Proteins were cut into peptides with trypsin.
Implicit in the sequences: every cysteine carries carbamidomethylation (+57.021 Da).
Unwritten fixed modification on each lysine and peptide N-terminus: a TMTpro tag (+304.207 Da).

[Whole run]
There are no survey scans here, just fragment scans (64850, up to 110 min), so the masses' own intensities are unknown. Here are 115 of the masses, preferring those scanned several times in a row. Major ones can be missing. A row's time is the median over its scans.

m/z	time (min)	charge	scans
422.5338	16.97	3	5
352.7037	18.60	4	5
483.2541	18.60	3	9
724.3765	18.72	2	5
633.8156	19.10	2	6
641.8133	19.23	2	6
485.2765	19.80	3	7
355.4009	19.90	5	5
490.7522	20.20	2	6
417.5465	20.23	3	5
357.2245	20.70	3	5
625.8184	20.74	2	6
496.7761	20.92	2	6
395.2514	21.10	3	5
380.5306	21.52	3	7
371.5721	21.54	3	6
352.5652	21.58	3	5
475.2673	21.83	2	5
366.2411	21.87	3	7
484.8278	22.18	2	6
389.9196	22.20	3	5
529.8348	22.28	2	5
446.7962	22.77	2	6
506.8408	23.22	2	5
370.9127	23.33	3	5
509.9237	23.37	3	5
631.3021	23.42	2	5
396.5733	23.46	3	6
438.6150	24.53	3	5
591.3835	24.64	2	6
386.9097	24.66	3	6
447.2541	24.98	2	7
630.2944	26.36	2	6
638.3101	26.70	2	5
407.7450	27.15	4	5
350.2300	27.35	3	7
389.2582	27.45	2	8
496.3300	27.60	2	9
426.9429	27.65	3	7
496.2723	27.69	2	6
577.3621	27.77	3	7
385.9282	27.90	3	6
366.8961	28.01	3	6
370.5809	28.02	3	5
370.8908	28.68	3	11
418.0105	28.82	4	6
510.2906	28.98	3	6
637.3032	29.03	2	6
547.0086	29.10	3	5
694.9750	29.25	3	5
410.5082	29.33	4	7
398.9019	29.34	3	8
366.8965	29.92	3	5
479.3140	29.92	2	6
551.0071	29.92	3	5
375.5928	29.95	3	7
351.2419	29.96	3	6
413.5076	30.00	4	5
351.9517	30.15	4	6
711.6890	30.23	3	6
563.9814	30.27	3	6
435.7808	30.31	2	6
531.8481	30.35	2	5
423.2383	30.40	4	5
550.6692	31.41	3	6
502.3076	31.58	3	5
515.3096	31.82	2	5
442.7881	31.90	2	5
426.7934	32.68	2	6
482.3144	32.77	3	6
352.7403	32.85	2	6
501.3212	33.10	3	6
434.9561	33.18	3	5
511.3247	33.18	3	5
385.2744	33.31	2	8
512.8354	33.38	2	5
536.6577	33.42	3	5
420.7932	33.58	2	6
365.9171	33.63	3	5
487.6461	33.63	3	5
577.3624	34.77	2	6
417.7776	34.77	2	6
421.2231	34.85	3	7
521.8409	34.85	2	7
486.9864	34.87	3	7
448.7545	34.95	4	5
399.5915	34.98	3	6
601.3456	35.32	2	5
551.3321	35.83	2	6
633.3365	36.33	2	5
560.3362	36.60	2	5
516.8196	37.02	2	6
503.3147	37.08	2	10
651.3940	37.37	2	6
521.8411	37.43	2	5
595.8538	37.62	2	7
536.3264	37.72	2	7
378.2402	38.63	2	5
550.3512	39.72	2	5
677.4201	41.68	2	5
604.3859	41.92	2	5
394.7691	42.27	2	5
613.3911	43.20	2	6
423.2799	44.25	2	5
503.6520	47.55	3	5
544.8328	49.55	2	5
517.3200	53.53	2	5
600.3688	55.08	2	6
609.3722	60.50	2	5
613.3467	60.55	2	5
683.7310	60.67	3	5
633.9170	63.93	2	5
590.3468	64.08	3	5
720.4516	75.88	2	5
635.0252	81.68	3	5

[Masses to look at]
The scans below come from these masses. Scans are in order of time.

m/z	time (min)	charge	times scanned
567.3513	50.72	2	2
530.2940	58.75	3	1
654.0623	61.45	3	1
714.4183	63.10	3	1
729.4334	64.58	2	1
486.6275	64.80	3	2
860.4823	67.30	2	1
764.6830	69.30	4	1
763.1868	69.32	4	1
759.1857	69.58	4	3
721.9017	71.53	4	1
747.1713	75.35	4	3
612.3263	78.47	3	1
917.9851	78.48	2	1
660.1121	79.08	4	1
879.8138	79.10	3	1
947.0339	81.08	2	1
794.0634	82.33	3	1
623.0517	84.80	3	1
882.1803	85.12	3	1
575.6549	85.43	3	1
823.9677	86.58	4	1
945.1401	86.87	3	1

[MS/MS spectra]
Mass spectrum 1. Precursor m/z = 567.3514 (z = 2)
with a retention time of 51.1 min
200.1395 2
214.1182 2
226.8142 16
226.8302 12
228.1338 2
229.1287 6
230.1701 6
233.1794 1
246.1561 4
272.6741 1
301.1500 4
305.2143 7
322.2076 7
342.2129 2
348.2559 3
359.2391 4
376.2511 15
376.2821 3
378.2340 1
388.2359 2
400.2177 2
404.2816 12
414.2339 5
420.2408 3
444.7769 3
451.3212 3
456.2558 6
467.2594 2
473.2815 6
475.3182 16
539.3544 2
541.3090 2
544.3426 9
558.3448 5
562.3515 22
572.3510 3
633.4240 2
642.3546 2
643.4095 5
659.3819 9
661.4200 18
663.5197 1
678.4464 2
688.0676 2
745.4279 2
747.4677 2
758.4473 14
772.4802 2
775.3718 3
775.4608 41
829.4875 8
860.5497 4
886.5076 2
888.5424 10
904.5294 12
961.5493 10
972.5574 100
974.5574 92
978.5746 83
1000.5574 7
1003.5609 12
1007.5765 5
ID: AVSVNLAR 99%
Explained peaks: 229.1287 is y2-17, 246.1561 is y2, 301.1500 is internal-SVN, 305.2143 is whole tag, 342.2129 is y3-17, 348.2559 is a1, 359.2391 is y3, 376.2511 is b1, 400.2177 is internal-VSVN, 414.2339 is internal-SVNL, 456.2558 is y4-17, 473.2815 is y4, 475.3182 is b2, 544.3426 is b3-18, 558.3448 is p-18^2, 562.3515 is b3, 572.3510 is y5, 633.4240 is a4, 642.3546 is y6-17, 643.4095 is b4-18, 659.3819 is y6, 661.4200 is b4, 747.4677 is a5, 758.4473 is y7, 775.4608 is b5, 860.5497 is a6, 888.5424 is b6

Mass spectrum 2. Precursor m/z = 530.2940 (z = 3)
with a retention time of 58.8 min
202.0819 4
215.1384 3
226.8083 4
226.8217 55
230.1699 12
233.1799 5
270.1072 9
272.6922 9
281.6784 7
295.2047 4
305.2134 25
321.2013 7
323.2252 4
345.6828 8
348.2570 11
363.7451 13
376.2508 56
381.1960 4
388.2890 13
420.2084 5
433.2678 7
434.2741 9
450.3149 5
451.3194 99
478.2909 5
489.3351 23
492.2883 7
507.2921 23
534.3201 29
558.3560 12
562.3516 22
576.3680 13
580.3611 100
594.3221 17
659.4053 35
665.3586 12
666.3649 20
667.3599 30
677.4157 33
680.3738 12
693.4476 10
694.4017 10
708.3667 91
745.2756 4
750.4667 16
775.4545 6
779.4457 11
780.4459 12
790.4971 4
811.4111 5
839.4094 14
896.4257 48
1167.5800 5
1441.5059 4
ID: AMSNMGIEK 99%
Explained peaks: 202.0819 is internal-SN, 281.6784 is y2-18^2, 305.2134 is whole tag, 348.2570 is a1, 376.2508 is b1, 451.3194 is y1, 507.2921 is b2, 562.3516 is y2-18, 580.3611 is y2, 594.3221 is b3, 680.3738 is a4, 693.4476 is y3, 708.3667 is b4, 750.4667 is y4, 811.4111 is a5, 839.4094 is b5, 896.4257 is b6

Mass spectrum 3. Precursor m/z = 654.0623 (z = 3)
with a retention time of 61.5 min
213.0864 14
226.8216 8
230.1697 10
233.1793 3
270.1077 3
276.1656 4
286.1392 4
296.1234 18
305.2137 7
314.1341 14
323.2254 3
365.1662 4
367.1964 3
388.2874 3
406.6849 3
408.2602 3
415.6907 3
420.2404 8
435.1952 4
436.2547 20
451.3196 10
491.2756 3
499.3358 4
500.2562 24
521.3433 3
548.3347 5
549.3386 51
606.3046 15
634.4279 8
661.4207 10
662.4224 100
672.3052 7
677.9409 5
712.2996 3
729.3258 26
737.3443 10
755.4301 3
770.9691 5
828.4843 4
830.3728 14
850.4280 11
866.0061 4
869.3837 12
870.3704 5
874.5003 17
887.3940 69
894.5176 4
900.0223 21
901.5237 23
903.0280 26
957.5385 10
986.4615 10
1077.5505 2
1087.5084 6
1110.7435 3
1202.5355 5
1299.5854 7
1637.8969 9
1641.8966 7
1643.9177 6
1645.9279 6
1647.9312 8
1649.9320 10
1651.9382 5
ID: DADMLINKK 90%
Explained peaks: 305.2137 is whole tag, 420.2404 is b1, 451.3196 is y1, 491.2756 is b2, 499.3358 is y3^2, 606.3046 is b3, 677.9409 is y6^2, 737.3443 is b4, 755.4301 is b8^2, 770.9691 is y8^2, 850.4280 is b5, 1077.5505 is b7, 1110.7435 is y4

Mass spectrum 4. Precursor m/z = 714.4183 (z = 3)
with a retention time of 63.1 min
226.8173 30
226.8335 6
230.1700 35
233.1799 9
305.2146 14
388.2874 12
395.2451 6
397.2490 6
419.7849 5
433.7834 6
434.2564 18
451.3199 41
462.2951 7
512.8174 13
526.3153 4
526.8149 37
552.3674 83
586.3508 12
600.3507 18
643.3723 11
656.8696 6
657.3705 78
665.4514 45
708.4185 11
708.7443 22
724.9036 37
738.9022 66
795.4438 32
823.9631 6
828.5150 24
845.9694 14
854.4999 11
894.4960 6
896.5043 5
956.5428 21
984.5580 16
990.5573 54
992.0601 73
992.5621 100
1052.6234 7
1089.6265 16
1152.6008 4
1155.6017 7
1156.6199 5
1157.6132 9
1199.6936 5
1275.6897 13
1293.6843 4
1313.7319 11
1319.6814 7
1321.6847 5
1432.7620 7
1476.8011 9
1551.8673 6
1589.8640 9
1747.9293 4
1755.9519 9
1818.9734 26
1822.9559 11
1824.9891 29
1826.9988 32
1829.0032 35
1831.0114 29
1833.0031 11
ID: EKGEFNYLTK 99%
Explained peaks: 305.2146 is whole tag, 433.7834 is b2^2, 434.2564 is b1, 451.3199 is y1, 462.2951 is b3^2, 526.8149 is b4^2, 552.3674 is y2, 600.3507 is b5^2, 657.3705 is b6^2, 665.4514 is y3, 708.4185 is p-18^3, 708.7443 is p-17^3, 738.9022 is b7^2, 795.4438 is b8^2, 828.5150 is y4, 845.9694 is b9^2, 854.4999 is y9^2, 1052.6234 is b4, 1089.6265 is y6, 1199.6936 is b5, 1275.6897 is y8, 1313.7319 is b6, 1476.8011 is b7

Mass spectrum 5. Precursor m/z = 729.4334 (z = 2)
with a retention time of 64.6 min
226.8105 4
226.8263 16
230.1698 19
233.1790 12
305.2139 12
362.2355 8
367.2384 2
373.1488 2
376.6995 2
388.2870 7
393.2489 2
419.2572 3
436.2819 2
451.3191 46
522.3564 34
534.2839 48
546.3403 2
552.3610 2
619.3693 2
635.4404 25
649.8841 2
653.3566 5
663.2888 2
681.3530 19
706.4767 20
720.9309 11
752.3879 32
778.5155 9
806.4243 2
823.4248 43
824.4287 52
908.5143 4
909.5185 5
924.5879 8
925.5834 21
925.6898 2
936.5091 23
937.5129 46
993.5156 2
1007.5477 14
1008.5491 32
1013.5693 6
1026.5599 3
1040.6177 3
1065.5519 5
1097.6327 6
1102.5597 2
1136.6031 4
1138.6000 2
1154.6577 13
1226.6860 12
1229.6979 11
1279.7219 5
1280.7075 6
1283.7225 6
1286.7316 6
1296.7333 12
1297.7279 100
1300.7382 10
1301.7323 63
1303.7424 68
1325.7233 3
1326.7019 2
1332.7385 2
ID: GGDFAALAK 99%
Explained peaks: 305.2139 is whole tag, 362.2355 is b1, 419.2572 is b2, 451.3191 is y1, 522.3564 is y2, 534.2839 is b3, 635.4404 is y3, 653.3566 is a4, 681.3530 is b4, 706.4767 is y4, 752.3879 is b5, 823.4248 is b6, 908.5143 is a7, 924.5879 is y6, 936.5091 is b7, 1007.5477 is b8

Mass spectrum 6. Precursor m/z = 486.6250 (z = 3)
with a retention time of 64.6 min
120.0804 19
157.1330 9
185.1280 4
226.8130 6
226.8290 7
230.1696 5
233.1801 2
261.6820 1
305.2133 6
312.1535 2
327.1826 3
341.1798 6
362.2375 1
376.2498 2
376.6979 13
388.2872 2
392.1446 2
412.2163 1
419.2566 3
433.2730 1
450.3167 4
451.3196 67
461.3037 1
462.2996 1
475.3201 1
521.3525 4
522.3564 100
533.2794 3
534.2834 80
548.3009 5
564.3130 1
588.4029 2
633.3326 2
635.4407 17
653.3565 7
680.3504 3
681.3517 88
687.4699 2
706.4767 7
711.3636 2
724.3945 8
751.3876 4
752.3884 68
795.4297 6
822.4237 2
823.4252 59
Same neutral mass as scan 5, in a different charge state and at about the same time. Recurring here: that scan's b3, b4, b5, b6, y1, y2, y3 and y4.
ID: GGDFAALAK 99%
Explained peaks: 120.0804 is imm(F), 157.1330 is internal-AL-28, 185.1280 is internal-AL, 261.6820 is y2^2, 305.2133 is whole tag, 362.2375 is b1, 419.2566 is b2, 451.3196 is y1, 522.3564 is y2, 534.2834 is b3, 635.4407 is y3, 653.3565 is a4, 681.3517 is b4, 706.4767 is y4, 724.3945 is a5, 752.3884 is b5, 795.4297 is a6, 823.4252 is b6

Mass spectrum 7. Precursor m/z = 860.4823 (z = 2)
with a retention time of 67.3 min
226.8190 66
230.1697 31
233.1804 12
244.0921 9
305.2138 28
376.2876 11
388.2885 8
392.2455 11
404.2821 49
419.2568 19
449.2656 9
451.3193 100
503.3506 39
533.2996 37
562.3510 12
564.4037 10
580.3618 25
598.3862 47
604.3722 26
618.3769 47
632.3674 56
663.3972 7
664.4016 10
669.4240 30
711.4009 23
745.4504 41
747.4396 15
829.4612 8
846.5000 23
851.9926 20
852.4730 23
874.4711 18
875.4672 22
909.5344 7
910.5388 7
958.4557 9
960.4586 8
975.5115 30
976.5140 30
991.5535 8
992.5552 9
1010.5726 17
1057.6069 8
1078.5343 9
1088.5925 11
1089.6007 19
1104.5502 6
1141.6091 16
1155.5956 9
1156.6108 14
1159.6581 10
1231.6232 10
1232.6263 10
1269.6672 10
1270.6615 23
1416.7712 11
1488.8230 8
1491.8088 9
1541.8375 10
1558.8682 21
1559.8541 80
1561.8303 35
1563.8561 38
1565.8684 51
ID: NNVITYMEK 99%
Explained peaks: 305.2138 is whole tag, 419.2568 is b1, 451.3193 is y1, 533.2996 is b2, 562.3510 is y2-18, 580.3618 is y2, 604.3722 is a3, 632.3674 is b3, 711.4009 is y3, 745.4504 is b4, 846.5000 is b5, 874.4711 is y4, 975.5115 is y5, 976.5140 is y5 iso1, 991.5535 is b6-18, 992.5552 is b6-18 iso1, 1088.5925 is y6

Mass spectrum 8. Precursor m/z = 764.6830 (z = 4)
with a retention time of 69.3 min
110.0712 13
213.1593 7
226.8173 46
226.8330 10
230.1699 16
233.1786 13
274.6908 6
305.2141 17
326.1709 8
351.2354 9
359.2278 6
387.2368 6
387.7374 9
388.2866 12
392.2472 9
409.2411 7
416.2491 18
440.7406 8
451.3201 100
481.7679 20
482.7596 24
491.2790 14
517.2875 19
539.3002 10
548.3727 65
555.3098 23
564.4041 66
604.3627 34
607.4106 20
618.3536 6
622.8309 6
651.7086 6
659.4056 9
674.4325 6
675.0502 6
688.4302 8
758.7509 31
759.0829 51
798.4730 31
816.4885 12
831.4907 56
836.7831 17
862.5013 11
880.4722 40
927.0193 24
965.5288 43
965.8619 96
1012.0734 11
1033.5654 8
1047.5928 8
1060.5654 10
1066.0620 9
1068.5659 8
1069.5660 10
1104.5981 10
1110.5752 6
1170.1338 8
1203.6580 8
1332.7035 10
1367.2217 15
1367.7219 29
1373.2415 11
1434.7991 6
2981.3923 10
ID: GEILGGMAAVEQPEKPAAQPK with a sodium ion in place of a proton (+21.982 Da) (unlocalised) 90%
Explained peaks: 274.6908 is y2^2, 305.2141 is whole tag, 451.3201 is y1, 491.2790 is b2, 548.3727 is y2, 604.3627 is b3, 618.3536 is y11^3, 659.4056 is y3-17, 674.4325 is y7^2, 675.0502 is y13^3, 798.4730 is y9^2, 831.4907 is b6, 862.5013 is y10^2, 927.0193 is y11^2, 1012.0734 is y13^2, 1033.5654 is b8, 1047.5928 is y14^2, 1104.5981 is b9, 1170.1338 is y17^2, 1203.6580 is b10, 1332.7035 is b11

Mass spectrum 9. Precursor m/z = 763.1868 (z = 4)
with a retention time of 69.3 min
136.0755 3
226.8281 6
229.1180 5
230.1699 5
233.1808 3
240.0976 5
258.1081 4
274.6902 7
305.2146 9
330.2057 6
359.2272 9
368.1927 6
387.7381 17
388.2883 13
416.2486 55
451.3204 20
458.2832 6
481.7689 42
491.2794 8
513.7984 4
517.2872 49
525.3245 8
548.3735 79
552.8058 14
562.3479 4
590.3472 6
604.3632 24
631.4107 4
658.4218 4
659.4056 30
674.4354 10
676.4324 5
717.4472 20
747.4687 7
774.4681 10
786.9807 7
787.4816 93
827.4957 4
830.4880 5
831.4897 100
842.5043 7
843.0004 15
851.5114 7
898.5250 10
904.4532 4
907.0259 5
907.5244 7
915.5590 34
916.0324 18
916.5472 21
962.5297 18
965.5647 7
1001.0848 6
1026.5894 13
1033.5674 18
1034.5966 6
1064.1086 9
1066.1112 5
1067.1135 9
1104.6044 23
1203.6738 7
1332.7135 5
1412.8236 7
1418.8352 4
Against scan 8, this peptide measures about 5.98 Da lighter. Shared peaks include that scan's b8, b9, b10, b11, y1, y2, y2^2 and y7^2.
ID: GEILGGMAAVEQP(ox)EKPAAQPK 80% / GEILGGM(ox)AAVEQPEKPAAQPK 20%
Explained peaks (top candidate): 229.1180 is internal-VE, 240.0976 is internal-EQ-18, 258.1081 is internal-EQ, 274.6902 is y2^2, 305.2146 is whole tag, 330.2057 is y3-17^2, 368.1927 is internal-PAAQ, 451.3204 is y1, 458.2832 is y6^2, 491.2794 is b2, 548.3735 is y2, 604.3632 is b3, 658.4218 is y3-18, 659.4056 is y3-17, 674.4354 is y7^2, 676.4324 is y3, 717.4472 is b4, 747.4687 is y4, 774.4681 is b5, 831.4897 is b6, 898.5250 is y6-17, 915.5590 is y6, 962.5297 is b7, 1033.5674 is b8, 1104.6044 is b9, 1203.6738 is b10, 1332.7135 is b11

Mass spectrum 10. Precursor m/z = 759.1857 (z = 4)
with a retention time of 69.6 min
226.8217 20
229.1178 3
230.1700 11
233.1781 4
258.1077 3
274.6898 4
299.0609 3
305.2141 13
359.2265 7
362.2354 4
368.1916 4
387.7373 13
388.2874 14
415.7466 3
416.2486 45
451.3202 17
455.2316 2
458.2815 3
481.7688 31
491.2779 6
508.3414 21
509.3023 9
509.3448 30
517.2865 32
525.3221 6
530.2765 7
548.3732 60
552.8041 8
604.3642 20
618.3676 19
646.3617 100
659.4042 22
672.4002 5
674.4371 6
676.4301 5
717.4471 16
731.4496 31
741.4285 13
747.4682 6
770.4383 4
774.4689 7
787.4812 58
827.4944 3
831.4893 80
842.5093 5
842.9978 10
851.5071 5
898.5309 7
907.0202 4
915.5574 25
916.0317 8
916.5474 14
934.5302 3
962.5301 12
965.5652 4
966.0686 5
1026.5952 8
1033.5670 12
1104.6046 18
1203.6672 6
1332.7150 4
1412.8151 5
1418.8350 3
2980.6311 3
Compared with scan 8, this peptide measures about 21.99 Da lighter. Shared peaks include that scan's b8, b9, b10, b11, y1, y2, y2^2 and y7^2. Moved by the same mass, divided by the ion's charge: that scan's y9^2 to 787.4812, y10^2 to 851.5071, y11^2 to 916.0317.
ID: GEILGGMAAVEQPEKPAAQPK 99%
Explained peaks: 229.1178 is internal-VE, 258.1077 is internal-EQ, 274.6898 is y2^2, 305.2141 is whole tag, 362.2354 is b1, 368.1916 is internal-PAAQ, 451.3202 is y1, 458.2815 is y6^2, 491.2779 is b2, 525.3221 is y9^3, 548.3732 is y2, 604.3642 is b3, 659.4042 is y3-17, 674.4371 is y7^2, 676.4301 is y3, 717.4471 is b4, 747.4682 is y4, 774.4689 is b5, 787.4812 is y9^2, 827.4944 is internal-PEKPA, 831.4893 is b6, 842.5093 is y10-18^2, 842.9978 is y10-17^2, 851.5071 is y10^2, 898.5309 is y6-17, 907.0202 is y11-18^2, 915.5574 is y6, 916.0317 is y11^2, 934.5302 is a7, 962.5301 is b7, 965.5652 is y12^2, 966.0686 is y12^2 iso1, 1033.5670 is b8, 1104.6046 is b9, 1203.6672 is b10, 1332.7150 is b11

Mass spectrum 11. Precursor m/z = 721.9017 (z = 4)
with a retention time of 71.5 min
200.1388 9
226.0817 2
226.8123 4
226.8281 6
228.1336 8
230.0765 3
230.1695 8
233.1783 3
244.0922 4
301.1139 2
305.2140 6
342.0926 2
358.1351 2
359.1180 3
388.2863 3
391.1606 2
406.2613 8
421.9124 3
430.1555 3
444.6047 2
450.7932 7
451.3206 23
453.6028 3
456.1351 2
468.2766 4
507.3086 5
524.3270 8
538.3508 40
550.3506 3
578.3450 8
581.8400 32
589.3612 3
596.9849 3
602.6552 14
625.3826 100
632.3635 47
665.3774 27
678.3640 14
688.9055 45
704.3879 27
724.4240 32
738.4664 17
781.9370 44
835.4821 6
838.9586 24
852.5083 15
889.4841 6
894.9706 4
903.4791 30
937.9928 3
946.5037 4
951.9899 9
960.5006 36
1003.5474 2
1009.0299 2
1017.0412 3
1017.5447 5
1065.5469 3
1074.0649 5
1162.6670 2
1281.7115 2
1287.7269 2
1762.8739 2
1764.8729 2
ID: YKFDTIADNENLNISSK 99%
Explained peaks: 200.1388 is internal-NL-28, 226.0817 is internal-NE-18, 228.1336 is internal-NL, 230.0765 is internal-DN, 244.0922 is internal-NE, 301.1139 is internal-ADN, 305.2140 is whole tag, 358.1351 is internal-NEN, 359.1180 is internal-DNE, 430.1555 is internal-ADNE, 450.7932 is b2^2, 451.3206 is y1, 468.2766 is b1, 524.3270 is b3^2, 538.3508 is y2, 581.8400 is b4^2, 625.3826 is y3, 632.3635 is b5^2, 688.9055 is b6^2, 724.4240 is b7^2, 738.4664 is y4, 781.9370 is b8^2, 835.4821 is y5-17, 838.9586 is b9^2, 852.5083 is y5, 894.9706 is b10-17^2, 903.4791 is b10^2, 951.9899 is b11-17^2, 960.5006 is b11^2, 1017.0412 is b12^2, 1017.5447 is b12^2 iso1, 1065.5469 is b13-17^2, 1074.0649 is b13^2, 1162.6670 is b4

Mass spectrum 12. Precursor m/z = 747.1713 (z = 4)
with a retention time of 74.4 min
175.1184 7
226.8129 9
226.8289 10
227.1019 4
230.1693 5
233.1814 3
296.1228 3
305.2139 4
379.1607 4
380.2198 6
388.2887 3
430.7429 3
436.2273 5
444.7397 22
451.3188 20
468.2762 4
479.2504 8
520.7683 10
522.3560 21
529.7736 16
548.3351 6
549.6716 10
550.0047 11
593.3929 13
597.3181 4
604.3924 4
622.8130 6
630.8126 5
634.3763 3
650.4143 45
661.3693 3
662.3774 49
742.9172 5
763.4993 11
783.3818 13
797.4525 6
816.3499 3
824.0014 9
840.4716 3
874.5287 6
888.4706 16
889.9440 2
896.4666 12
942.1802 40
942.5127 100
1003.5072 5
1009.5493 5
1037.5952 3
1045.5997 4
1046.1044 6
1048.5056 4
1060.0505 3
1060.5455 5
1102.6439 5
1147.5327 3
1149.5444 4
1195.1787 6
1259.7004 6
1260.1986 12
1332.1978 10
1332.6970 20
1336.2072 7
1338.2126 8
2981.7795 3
ID: YEGEIIQSDRPGENILLFKR 90%
Explained peaks: 175.1184 is y1, 305.2139 is whole tag, 468.2762 is b1, 549.6716 is y11^3, 550.0047 is y11^3 iso1, 597.3181 is b2, 604.3924 is y7^2, 742.9172 is p-17^4, 783.3818 is b4, 824.0014 is y11^2, 889.9440 is b13^2, 896.4666 is b5, 1003.5072 is b15^2, 1009.5493 is b6, 1045.5997 is y15^2, 1046.1044 is y15^2 iso1, 1060.0505 is b16^2, 1060.5455 is b16^2 iso1, 1195.1787 is y18^2, 1259.7004 is y19^2, 1260.1986 is y19^2 iso1

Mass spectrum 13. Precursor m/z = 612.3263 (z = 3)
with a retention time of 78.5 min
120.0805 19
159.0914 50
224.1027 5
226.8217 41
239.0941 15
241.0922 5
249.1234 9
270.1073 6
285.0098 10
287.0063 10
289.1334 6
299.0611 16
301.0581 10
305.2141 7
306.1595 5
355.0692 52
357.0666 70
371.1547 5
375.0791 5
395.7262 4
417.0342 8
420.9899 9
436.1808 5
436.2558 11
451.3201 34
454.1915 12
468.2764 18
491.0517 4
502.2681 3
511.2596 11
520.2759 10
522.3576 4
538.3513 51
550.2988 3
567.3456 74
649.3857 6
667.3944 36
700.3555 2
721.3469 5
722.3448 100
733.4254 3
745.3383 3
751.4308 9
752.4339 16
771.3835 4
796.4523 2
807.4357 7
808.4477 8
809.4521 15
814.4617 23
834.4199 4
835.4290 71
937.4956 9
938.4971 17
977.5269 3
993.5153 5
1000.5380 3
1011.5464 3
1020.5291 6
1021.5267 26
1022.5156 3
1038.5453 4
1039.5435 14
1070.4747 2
ID: MNGDIWFESK 99%
Explained peaks: 120.0805 is imm(F), 159.0914 is imm(W), 305.2141 is whole tag, 436.2558 is b1, 451.3201 is y1, 538.3513 is y2, 550.2988 is b2, 649.3857 is y3-18, 667.3944 is y3, 700.3555 is y9^2, 722.3448 is b4, 796.4523 is y4-18, 807.4357 is a5, 814.4617 is y4, 835.4290 is b5, 1000.5380 is y5

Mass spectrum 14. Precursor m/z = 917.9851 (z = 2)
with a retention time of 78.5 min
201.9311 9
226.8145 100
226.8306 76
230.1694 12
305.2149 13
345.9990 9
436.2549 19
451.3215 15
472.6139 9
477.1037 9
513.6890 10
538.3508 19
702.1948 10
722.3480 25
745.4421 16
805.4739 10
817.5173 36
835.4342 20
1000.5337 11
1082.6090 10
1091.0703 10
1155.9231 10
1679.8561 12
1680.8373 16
Same neutral mass as scan 13, in a different charge state and at about the same time. Shared peaks include scan 13's b1, b4, b5, y1, y2 and y5.
ID: MNGDIWFESK 99%
Explained peaks: 305.2149 is whole tag, 436.2549 is b1, 451.3215 is y1, 538.3508 is y2, 722.3480 is b4, 835.4342 is b5, 1000.5337 is y5

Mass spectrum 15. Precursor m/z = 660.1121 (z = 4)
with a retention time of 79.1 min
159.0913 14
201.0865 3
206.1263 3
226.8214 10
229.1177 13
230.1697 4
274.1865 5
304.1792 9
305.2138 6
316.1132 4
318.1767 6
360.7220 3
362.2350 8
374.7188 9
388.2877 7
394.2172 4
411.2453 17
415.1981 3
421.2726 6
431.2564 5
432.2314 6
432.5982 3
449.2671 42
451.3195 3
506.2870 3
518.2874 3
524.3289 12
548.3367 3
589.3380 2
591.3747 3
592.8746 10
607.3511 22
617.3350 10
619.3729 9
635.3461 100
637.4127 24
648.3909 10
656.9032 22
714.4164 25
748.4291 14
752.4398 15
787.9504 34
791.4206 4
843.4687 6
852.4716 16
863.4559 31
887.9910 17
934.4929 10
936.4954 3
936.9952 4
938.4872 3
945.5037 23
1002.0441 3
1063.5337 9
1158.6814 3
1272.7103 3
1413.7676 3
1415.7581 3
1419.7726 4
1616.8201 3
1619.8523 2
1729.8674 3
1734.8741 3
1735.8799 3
ID: GSWLDAEFDQKDLIHVR 99%
Explained peaks: 159.0913 is imm(W), 201.0865 is internal-AE, 206.1263 is y3^2, 229.1177 is internal-LD, 274.1865 is y2, 305.2138 is whole tag, 316.1132 is internal-DAE, 362.2350 is b1, 394.2172 is y3-17, 411.2453 is y3, 415.1981 is internal-WLD, 421.2726 is a2, 431.2564 is b2-18, 449.2671 is b2, 524.3289 is y4, 548.3367 is internal-KD, 592.8746 is y7^2, 607.3511 is a3, 617.3350 is b3-18, 635.3461 is b3, 637.4127 is y5, 648.3909 is y8-17^2, 656.9032 is y8^2, 714.4164 is y9^2, 748.4291 is b4, 752.4398 is y6, 787.9504 is y10^2, 791.4206 is internal-DQKD, 843.4687 is y11-18^2, 852.4716 is y11^2, 863.4559 is b5, 887.9910 is y12^2, 934.4929 is b6, 936.4954 is y13-18^2, 936.9952 is y13-17^2, 945.5037 is y13^2, 1002.0441 is y14^2, 1063.5337 is b7

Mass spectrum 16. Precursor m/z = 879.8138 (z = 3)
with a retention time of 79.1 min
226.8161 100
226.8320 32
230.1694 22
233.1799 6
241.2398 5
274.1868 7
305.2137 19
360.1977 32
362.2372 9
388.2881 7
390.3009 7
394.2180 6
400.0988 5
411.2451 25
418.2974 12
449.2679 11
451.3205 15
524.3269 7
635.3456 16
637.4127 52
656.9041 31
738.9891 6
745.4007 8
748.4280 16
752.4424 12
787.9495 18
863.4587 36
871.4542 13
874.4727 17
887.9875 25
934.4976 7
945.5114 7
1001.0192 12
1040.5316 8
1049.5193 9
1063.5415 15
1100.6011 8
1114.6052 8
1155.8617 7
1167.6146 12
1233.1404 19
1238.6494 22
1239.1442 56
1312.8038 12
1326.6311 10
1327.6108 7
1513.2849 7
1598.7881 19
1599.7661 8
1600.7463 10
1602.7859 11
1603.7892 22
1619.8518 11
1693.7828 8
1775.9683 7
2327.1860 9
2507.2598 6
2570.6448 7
Same neutral mass as scan 15, in a different charge state and at about the same time. Recurring here: that scan's y3, y4, y5, y6, y8^2, y10^2, y12^2 and y13^2.
ID: GSWLDAEFDQKDLIHVR 99%
Explained peaks: 274.1868 is y2, 305.2137 is whole tag, 362.2372 is b1, 394.2180 is y3-17, 411.2451 is y3, 449.2679 is b2, 524.3269 is y4, 635.3456 is b3, 637.4127 is y5, 656.9041 is y8^2, 748.4280 is b4, 752.4424 is y6, 787.9495 is y10^2, 863.4587 is b5, 887.9875 is y12^2, 934.4976 is b6, 945.5114 is y13^2, 1001.0192 is b12^2, 1063.5415 is b7, 1312.8038 is y8

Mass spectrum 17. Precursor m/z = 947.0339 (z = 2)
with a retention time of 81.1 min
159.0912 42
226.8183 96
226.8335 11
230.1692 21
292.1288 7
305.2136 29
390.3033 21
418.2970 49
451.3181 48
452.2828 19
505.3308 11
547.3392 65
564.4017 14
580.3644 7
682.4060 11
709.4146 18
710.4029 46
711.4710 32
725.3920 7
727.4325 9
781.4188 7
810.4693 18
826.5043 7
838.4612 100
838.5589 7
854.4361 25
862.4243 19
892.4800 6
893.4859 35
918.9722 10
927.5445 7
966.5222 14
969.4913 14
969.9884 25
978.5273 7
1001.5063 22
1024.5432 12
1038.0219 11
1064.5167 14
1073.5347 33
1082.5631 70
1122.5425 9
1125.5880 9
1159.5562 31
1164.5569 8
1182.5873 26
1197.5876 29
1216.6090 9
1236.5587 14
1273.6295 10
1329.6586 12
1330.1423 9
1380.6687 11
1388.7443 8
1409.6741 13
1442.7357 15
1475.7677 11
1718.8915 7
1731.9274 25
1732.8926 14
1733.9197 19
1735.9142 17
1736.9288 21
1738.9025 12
ID: ISGFEQTDFLK 99%
Explained peaks: 292.1288 is internal-SGF, 305.2136 is whole tag, 390.3033 is a1, 418.2970 is b1, 451.3181 is y1, 505.3308 is b2, 564.4017 is y2, 709.4146 is b4, 711.4710 is y3, 810.4693 is a5, 826.5043 is y4, 838.4612 is b5, 927.5445 is y5, 966.5222 is b6, 1182.5873 is b8, 1329.6586 is b9, 1388.7443 is y9, 1442.7357 is b10, 1475.7677 is y10
Likely interfering peptide: FWSEFPSEEK (2+, m/z 947.50): 580.3644 is y2, 725.3920 is b3, 854.4361 is b4, 893.4859 is y5, 1001.5063 is b5

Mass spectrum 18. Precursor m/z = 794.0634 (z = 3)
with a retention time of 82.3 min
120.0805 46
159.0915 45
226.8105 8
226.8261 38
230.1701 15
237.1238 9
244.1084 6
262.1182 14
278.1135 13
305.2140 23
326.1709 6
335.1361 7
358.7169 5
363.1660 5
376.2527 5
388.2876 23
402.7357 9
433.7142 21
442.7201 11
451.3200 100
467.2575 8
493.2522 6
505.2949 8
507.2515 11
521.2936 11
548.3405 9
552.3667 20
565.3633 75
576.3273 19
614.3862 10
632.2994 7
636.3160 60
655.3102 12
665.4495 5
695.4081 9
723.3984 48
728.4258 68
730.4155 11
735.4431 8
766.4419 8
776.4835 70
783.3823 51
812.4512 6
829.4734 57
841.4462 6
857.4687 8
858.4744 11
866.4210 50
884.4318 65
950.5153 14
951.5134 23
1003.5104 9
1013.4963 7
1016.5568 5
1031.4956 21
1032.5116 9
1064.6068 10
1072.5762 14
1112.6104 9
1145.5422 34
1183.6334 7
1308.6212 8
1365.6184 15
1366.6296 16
ID: TDDFTFNYGWTYNK 99%
Explained peaks: 120.0805 is imm(F), 159.0915 is imm(W), 244.1084 is internal-GW, 262.1182 is internal-FN, 278.1135 is internal-NY, 305.2140 is whole tag, 335.1361 is internal-NYG, 363.1660 is internal-TFN, 451.3200 is y1, 521.2936 is b2, 548.3405 is y2-17, 565.3633 is y2, 636.3160 is b3, 728.4258 is y3, 783.3823 is b4, 812.4512 is y4-17, 829.4734 is y4, 866.4210 is b5-18, 884.4318 is b5, 1003.5104 is a6, 1013.4963 is b6-18, 1031.4956 is b6, 1072.5762 is y6, 1145.5422 is b7, 1365.6184 is b9, 1366.6296 is b9 iso1

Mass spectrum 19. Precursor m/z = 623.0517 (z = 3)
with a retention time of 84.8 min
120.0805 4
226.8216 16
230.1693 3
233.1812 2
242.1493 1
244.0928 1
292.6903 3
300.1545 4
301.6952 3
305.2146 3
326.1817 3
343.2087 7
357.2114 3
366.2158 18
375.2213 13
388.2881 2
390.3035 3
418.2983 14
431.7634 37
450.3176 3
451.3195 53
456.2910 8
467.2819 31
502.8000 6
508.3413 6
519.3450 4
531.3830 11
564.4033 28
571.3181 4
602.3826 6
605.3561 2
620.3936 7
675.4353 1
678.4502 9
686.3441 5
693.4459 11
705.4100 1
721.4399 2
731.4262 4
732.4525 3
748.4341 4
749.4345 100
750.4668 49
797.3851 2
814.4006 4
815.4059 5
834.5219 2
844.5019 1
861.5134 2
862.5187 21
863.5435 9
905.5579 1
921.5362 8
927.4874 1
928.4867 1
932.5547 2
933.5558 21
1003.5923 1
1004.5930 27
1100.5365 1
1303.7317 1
ID: LTTEIAAIGEIK 99%
Explained peaks: 242.1493 is internal-AIG, 300.1545 is internal-IGE, 305.2146 is whole tag, 390.3035 is a1, 418.2983 is b1, 451.3195 is y1, 519.3450 is b2, 564.4033 is y2, 602.3826 is b3-18, 620.3936 is b3, 675.4353 is y3-18, 693.4459 is y3, 721.4399 is a4, 731.4262 is b4-18, 732.4525 is y4-18, 749.4345 is b4, 750.4668 is y4, 834.5219 is a5, 844.5019 is b5-18, 862.5187 is b5, 863.5435 is y5, 905.5579 is a6, 933.5558 is b6, 1004.5930 is b7, 1303.7317 is b10

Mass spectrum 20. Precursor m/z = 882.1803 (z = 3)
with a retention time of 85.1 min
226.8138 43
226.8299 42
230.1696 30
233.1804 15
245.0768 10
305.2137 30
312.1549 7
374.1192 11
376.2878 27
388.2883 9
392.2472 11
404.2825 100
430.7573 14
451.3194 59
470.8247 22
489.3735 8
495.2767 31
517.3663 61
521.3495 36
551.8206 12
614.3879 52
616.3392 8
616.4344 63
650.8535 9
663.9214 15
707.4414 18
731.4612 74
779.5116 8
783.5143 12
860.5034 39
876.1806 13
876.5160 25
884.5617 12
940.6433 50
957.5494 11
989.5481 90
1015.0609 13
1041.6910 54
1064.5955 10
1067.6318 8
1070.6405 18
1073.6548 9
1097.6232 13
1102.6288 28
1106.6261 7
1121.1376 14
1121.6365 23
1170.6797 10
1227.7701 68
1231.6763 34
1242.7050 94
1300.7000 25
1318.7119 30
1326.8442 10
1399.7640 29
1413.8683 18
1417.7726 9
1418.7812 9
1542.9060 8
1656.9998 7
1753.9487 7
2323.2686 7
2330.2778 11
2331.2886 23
ID: VIVDEELESVWTGKK 99%
Explained peaks: 245.0768 is internal-DE, 305.2137 is whole tag, 374.1192 is internal-DEE, 376.2878 is a1, 404.2825 is b1, 451.3194 is y1, 470.8247 is y3^2, 489.3735 is a2, 517.3663 is b2, 521.3495 is y4^2, 614.3879 is y5^2, 616.4344 is b3, 663.9214 is y6^2, 707.4414 is y7^2, 731.4612 is b4, 860.5034 is b5, 876.1806 is p-18^3, 876.5160 is p-17^3, 940.6433 is y3, 957.5494 is y11^2, 989.5481 is b6, 1015.0609 is y12^2, 1041.6910 is y4, 1064.5955 is y13^2, 1097.6232 is b14^2, 1102.6288 is b7, 1121.1376 is y14^2, 1121.6365 is y14^2 iso1, 1227.7701 is y5, 1231.6763 is b8, 1300.7000 is b9-18, 1318.7119 is b9, 1326.8442 is y6, 1399.7640 is b10-18, 1413.8683 is y7, 1417.7726 is b10, 1418.7812 is b10 iso1, 1542.9060 is y8

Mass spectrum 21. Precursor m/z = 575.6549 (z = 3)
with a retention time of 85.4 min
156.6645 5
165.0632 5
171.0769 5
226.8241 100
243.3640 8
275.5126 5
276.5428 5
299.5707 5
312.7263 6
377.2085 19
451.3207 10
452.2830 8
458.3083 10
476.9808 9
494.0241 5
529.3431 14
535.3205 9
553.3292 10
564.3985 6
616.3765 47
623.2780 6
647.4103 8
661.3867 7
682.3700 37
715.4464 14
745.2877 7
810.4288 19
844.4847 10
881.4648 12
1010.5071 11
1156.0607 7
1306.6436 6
ID: FTQ(deam)AGAEVSALLGR 99%
Explained peaks: 452.2830 is b1, 458.3083 is y4, 529.3431 is y5, 535.3205 is b2-18, 553.3292 is b2, 616.3765 is y6, 682.3700 is b3, 715.4464 is y7, 810.4288 is b5, 844.4847 is y8, 881.4648 is b6, 1010.5071 is b7

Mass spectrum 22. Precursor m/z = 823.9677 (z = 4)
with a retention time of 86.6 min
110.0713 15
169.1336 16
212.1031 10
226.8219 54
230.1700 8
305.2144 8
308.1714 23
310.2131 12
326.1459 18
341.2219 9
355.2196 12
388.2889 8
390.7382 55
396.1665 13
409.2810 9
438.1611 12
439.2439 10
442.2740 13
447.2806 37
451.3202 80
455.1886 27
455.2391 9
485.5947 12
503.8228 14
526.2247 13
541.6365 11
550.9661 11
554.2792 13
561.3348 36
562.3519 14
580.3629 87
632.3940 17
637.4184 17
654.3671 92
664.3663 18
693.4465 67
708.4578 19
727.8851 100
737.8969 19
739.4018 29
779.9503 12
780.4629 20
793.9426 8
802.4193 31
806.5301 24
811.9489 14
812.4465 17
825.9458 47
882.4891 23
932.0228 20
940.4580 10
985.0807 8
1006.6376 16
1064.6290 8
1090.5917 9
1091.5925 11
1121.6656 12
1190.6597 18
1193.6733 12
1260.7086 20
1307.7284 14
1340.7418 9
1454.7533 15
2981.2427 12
ID: HGPLALIDADM(ox)PVIVVAPNNELLEK 99%
Explained peaks: 110.0713 is imm(H), 212.1031 is internal-PN, 305.2144 is whole tag, 310.2131 is internal-PVI, 326.1459 is internal-PNN, 355.2196 is b4^2, 390.7382 is b5^2, 409.2810 is internal-PVIV, 442.2740 is b1, 447.2806 is b6^2, 451.3202 is y1, 455.1886 is internal-PNNE, 503.8228 is b7^2, 561.3348 is b8^2, 562.3519 is y2-18, 580.3629 is y2, 654.3671 is b10^2, 693.4465 is y3, 727.8851 is b11^2, 780.4629 is b5, 806.5301 is y4, 825.9458 is b13^2, 882.4891 is b14^2, 932.0228 is b15^2, 1006.6376 is b7, 1121.6656 is b8, 1260.7086 is y8, 1307.7284 is b10, 1340.7418 is y22-17^2, 1454.7533 is b11

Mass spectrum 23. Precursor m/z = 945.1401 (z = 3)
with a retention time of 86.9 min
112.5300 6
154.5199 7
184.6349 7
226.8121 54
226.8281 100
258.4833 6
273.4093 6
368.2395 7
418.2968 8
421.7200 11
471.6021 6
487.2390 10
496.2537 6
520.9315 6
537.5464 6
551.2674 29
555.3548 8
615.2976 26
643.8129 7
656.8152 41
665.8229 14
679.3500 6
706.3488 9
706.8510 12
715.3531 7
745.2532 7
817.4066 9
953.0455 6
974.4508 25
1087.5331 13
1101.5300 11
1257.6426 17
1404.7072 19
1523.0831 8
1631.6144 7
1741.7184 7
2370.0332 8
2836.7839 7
ID: IHN(deam)GDMQQTVFGILGINEEEQR 95%
Explained peaks: 418.2968 is b1, 421.7200 is b5^2, 487.2390 is b6^2, 551.2674 is b7^2, 555.3548 is b2, 615.2976 is b8^2, 656.8152 is b9-18^2, 665.8229 is b9^2, 706.3488 is b10-18^2, 706.8510 is b10-18^2 iso1, 715.3531 is b10^2, 817.4066 is b12^2, 974.4508 is y8, 1087.5331 is y9, 1101.5300 is b7, 1257.6426 is y11, 1404.7072 is y12

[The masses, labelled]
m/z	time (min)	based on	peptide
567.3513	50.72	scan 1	AVSVNLAR
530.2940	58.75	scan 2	AMSNMGIEK
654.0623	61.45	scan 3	DADMLINKK
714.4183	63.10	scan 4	EKGEFNYLTK
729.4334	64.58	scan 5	GGDFAALAK
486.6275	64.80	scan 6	GGDFAALAK
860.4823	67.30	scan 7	NNVITYMEK
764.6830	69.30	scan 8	GEILGGMAAVEQPEKPAAQPK, carrying a sodium ion in place of a proton (+21.982 Da) at an undetermined site
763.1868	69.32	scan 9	GEILGGMAAVEQP(ox)EKPAAQPK (site uncertain)
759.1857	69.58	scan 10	GEILGGMAAVEQPEKPAAQPK
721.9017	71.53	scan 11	YKFDTIADNENLNISSK
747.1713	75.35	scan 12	YEGEIIQSDRPGENILLFKR
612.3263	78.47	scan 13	MNGDIWFESK
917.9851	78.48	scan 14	MNGDIWFESK
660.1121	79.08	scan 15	GSWLDAEFDQKDLIHVR
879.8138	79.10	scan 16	GSWLDAEFDQKDLIHVR
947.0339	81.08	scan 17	ISGFEQTDFLK
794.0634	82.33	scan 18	TDDFTFNYGWTYNK
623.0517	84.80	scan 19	LTTEIAAIGEIK
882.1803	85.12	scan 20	VIVDEELESVWTGKK
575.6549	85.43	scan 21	FTQ(deam)AGAEVSALLGR
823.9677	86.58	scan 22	HGPLALIDADM(ox)PVIVVAPNNELLEK
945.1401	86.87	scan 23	IHN(deam)GDMQQTVFGILGINEEEQR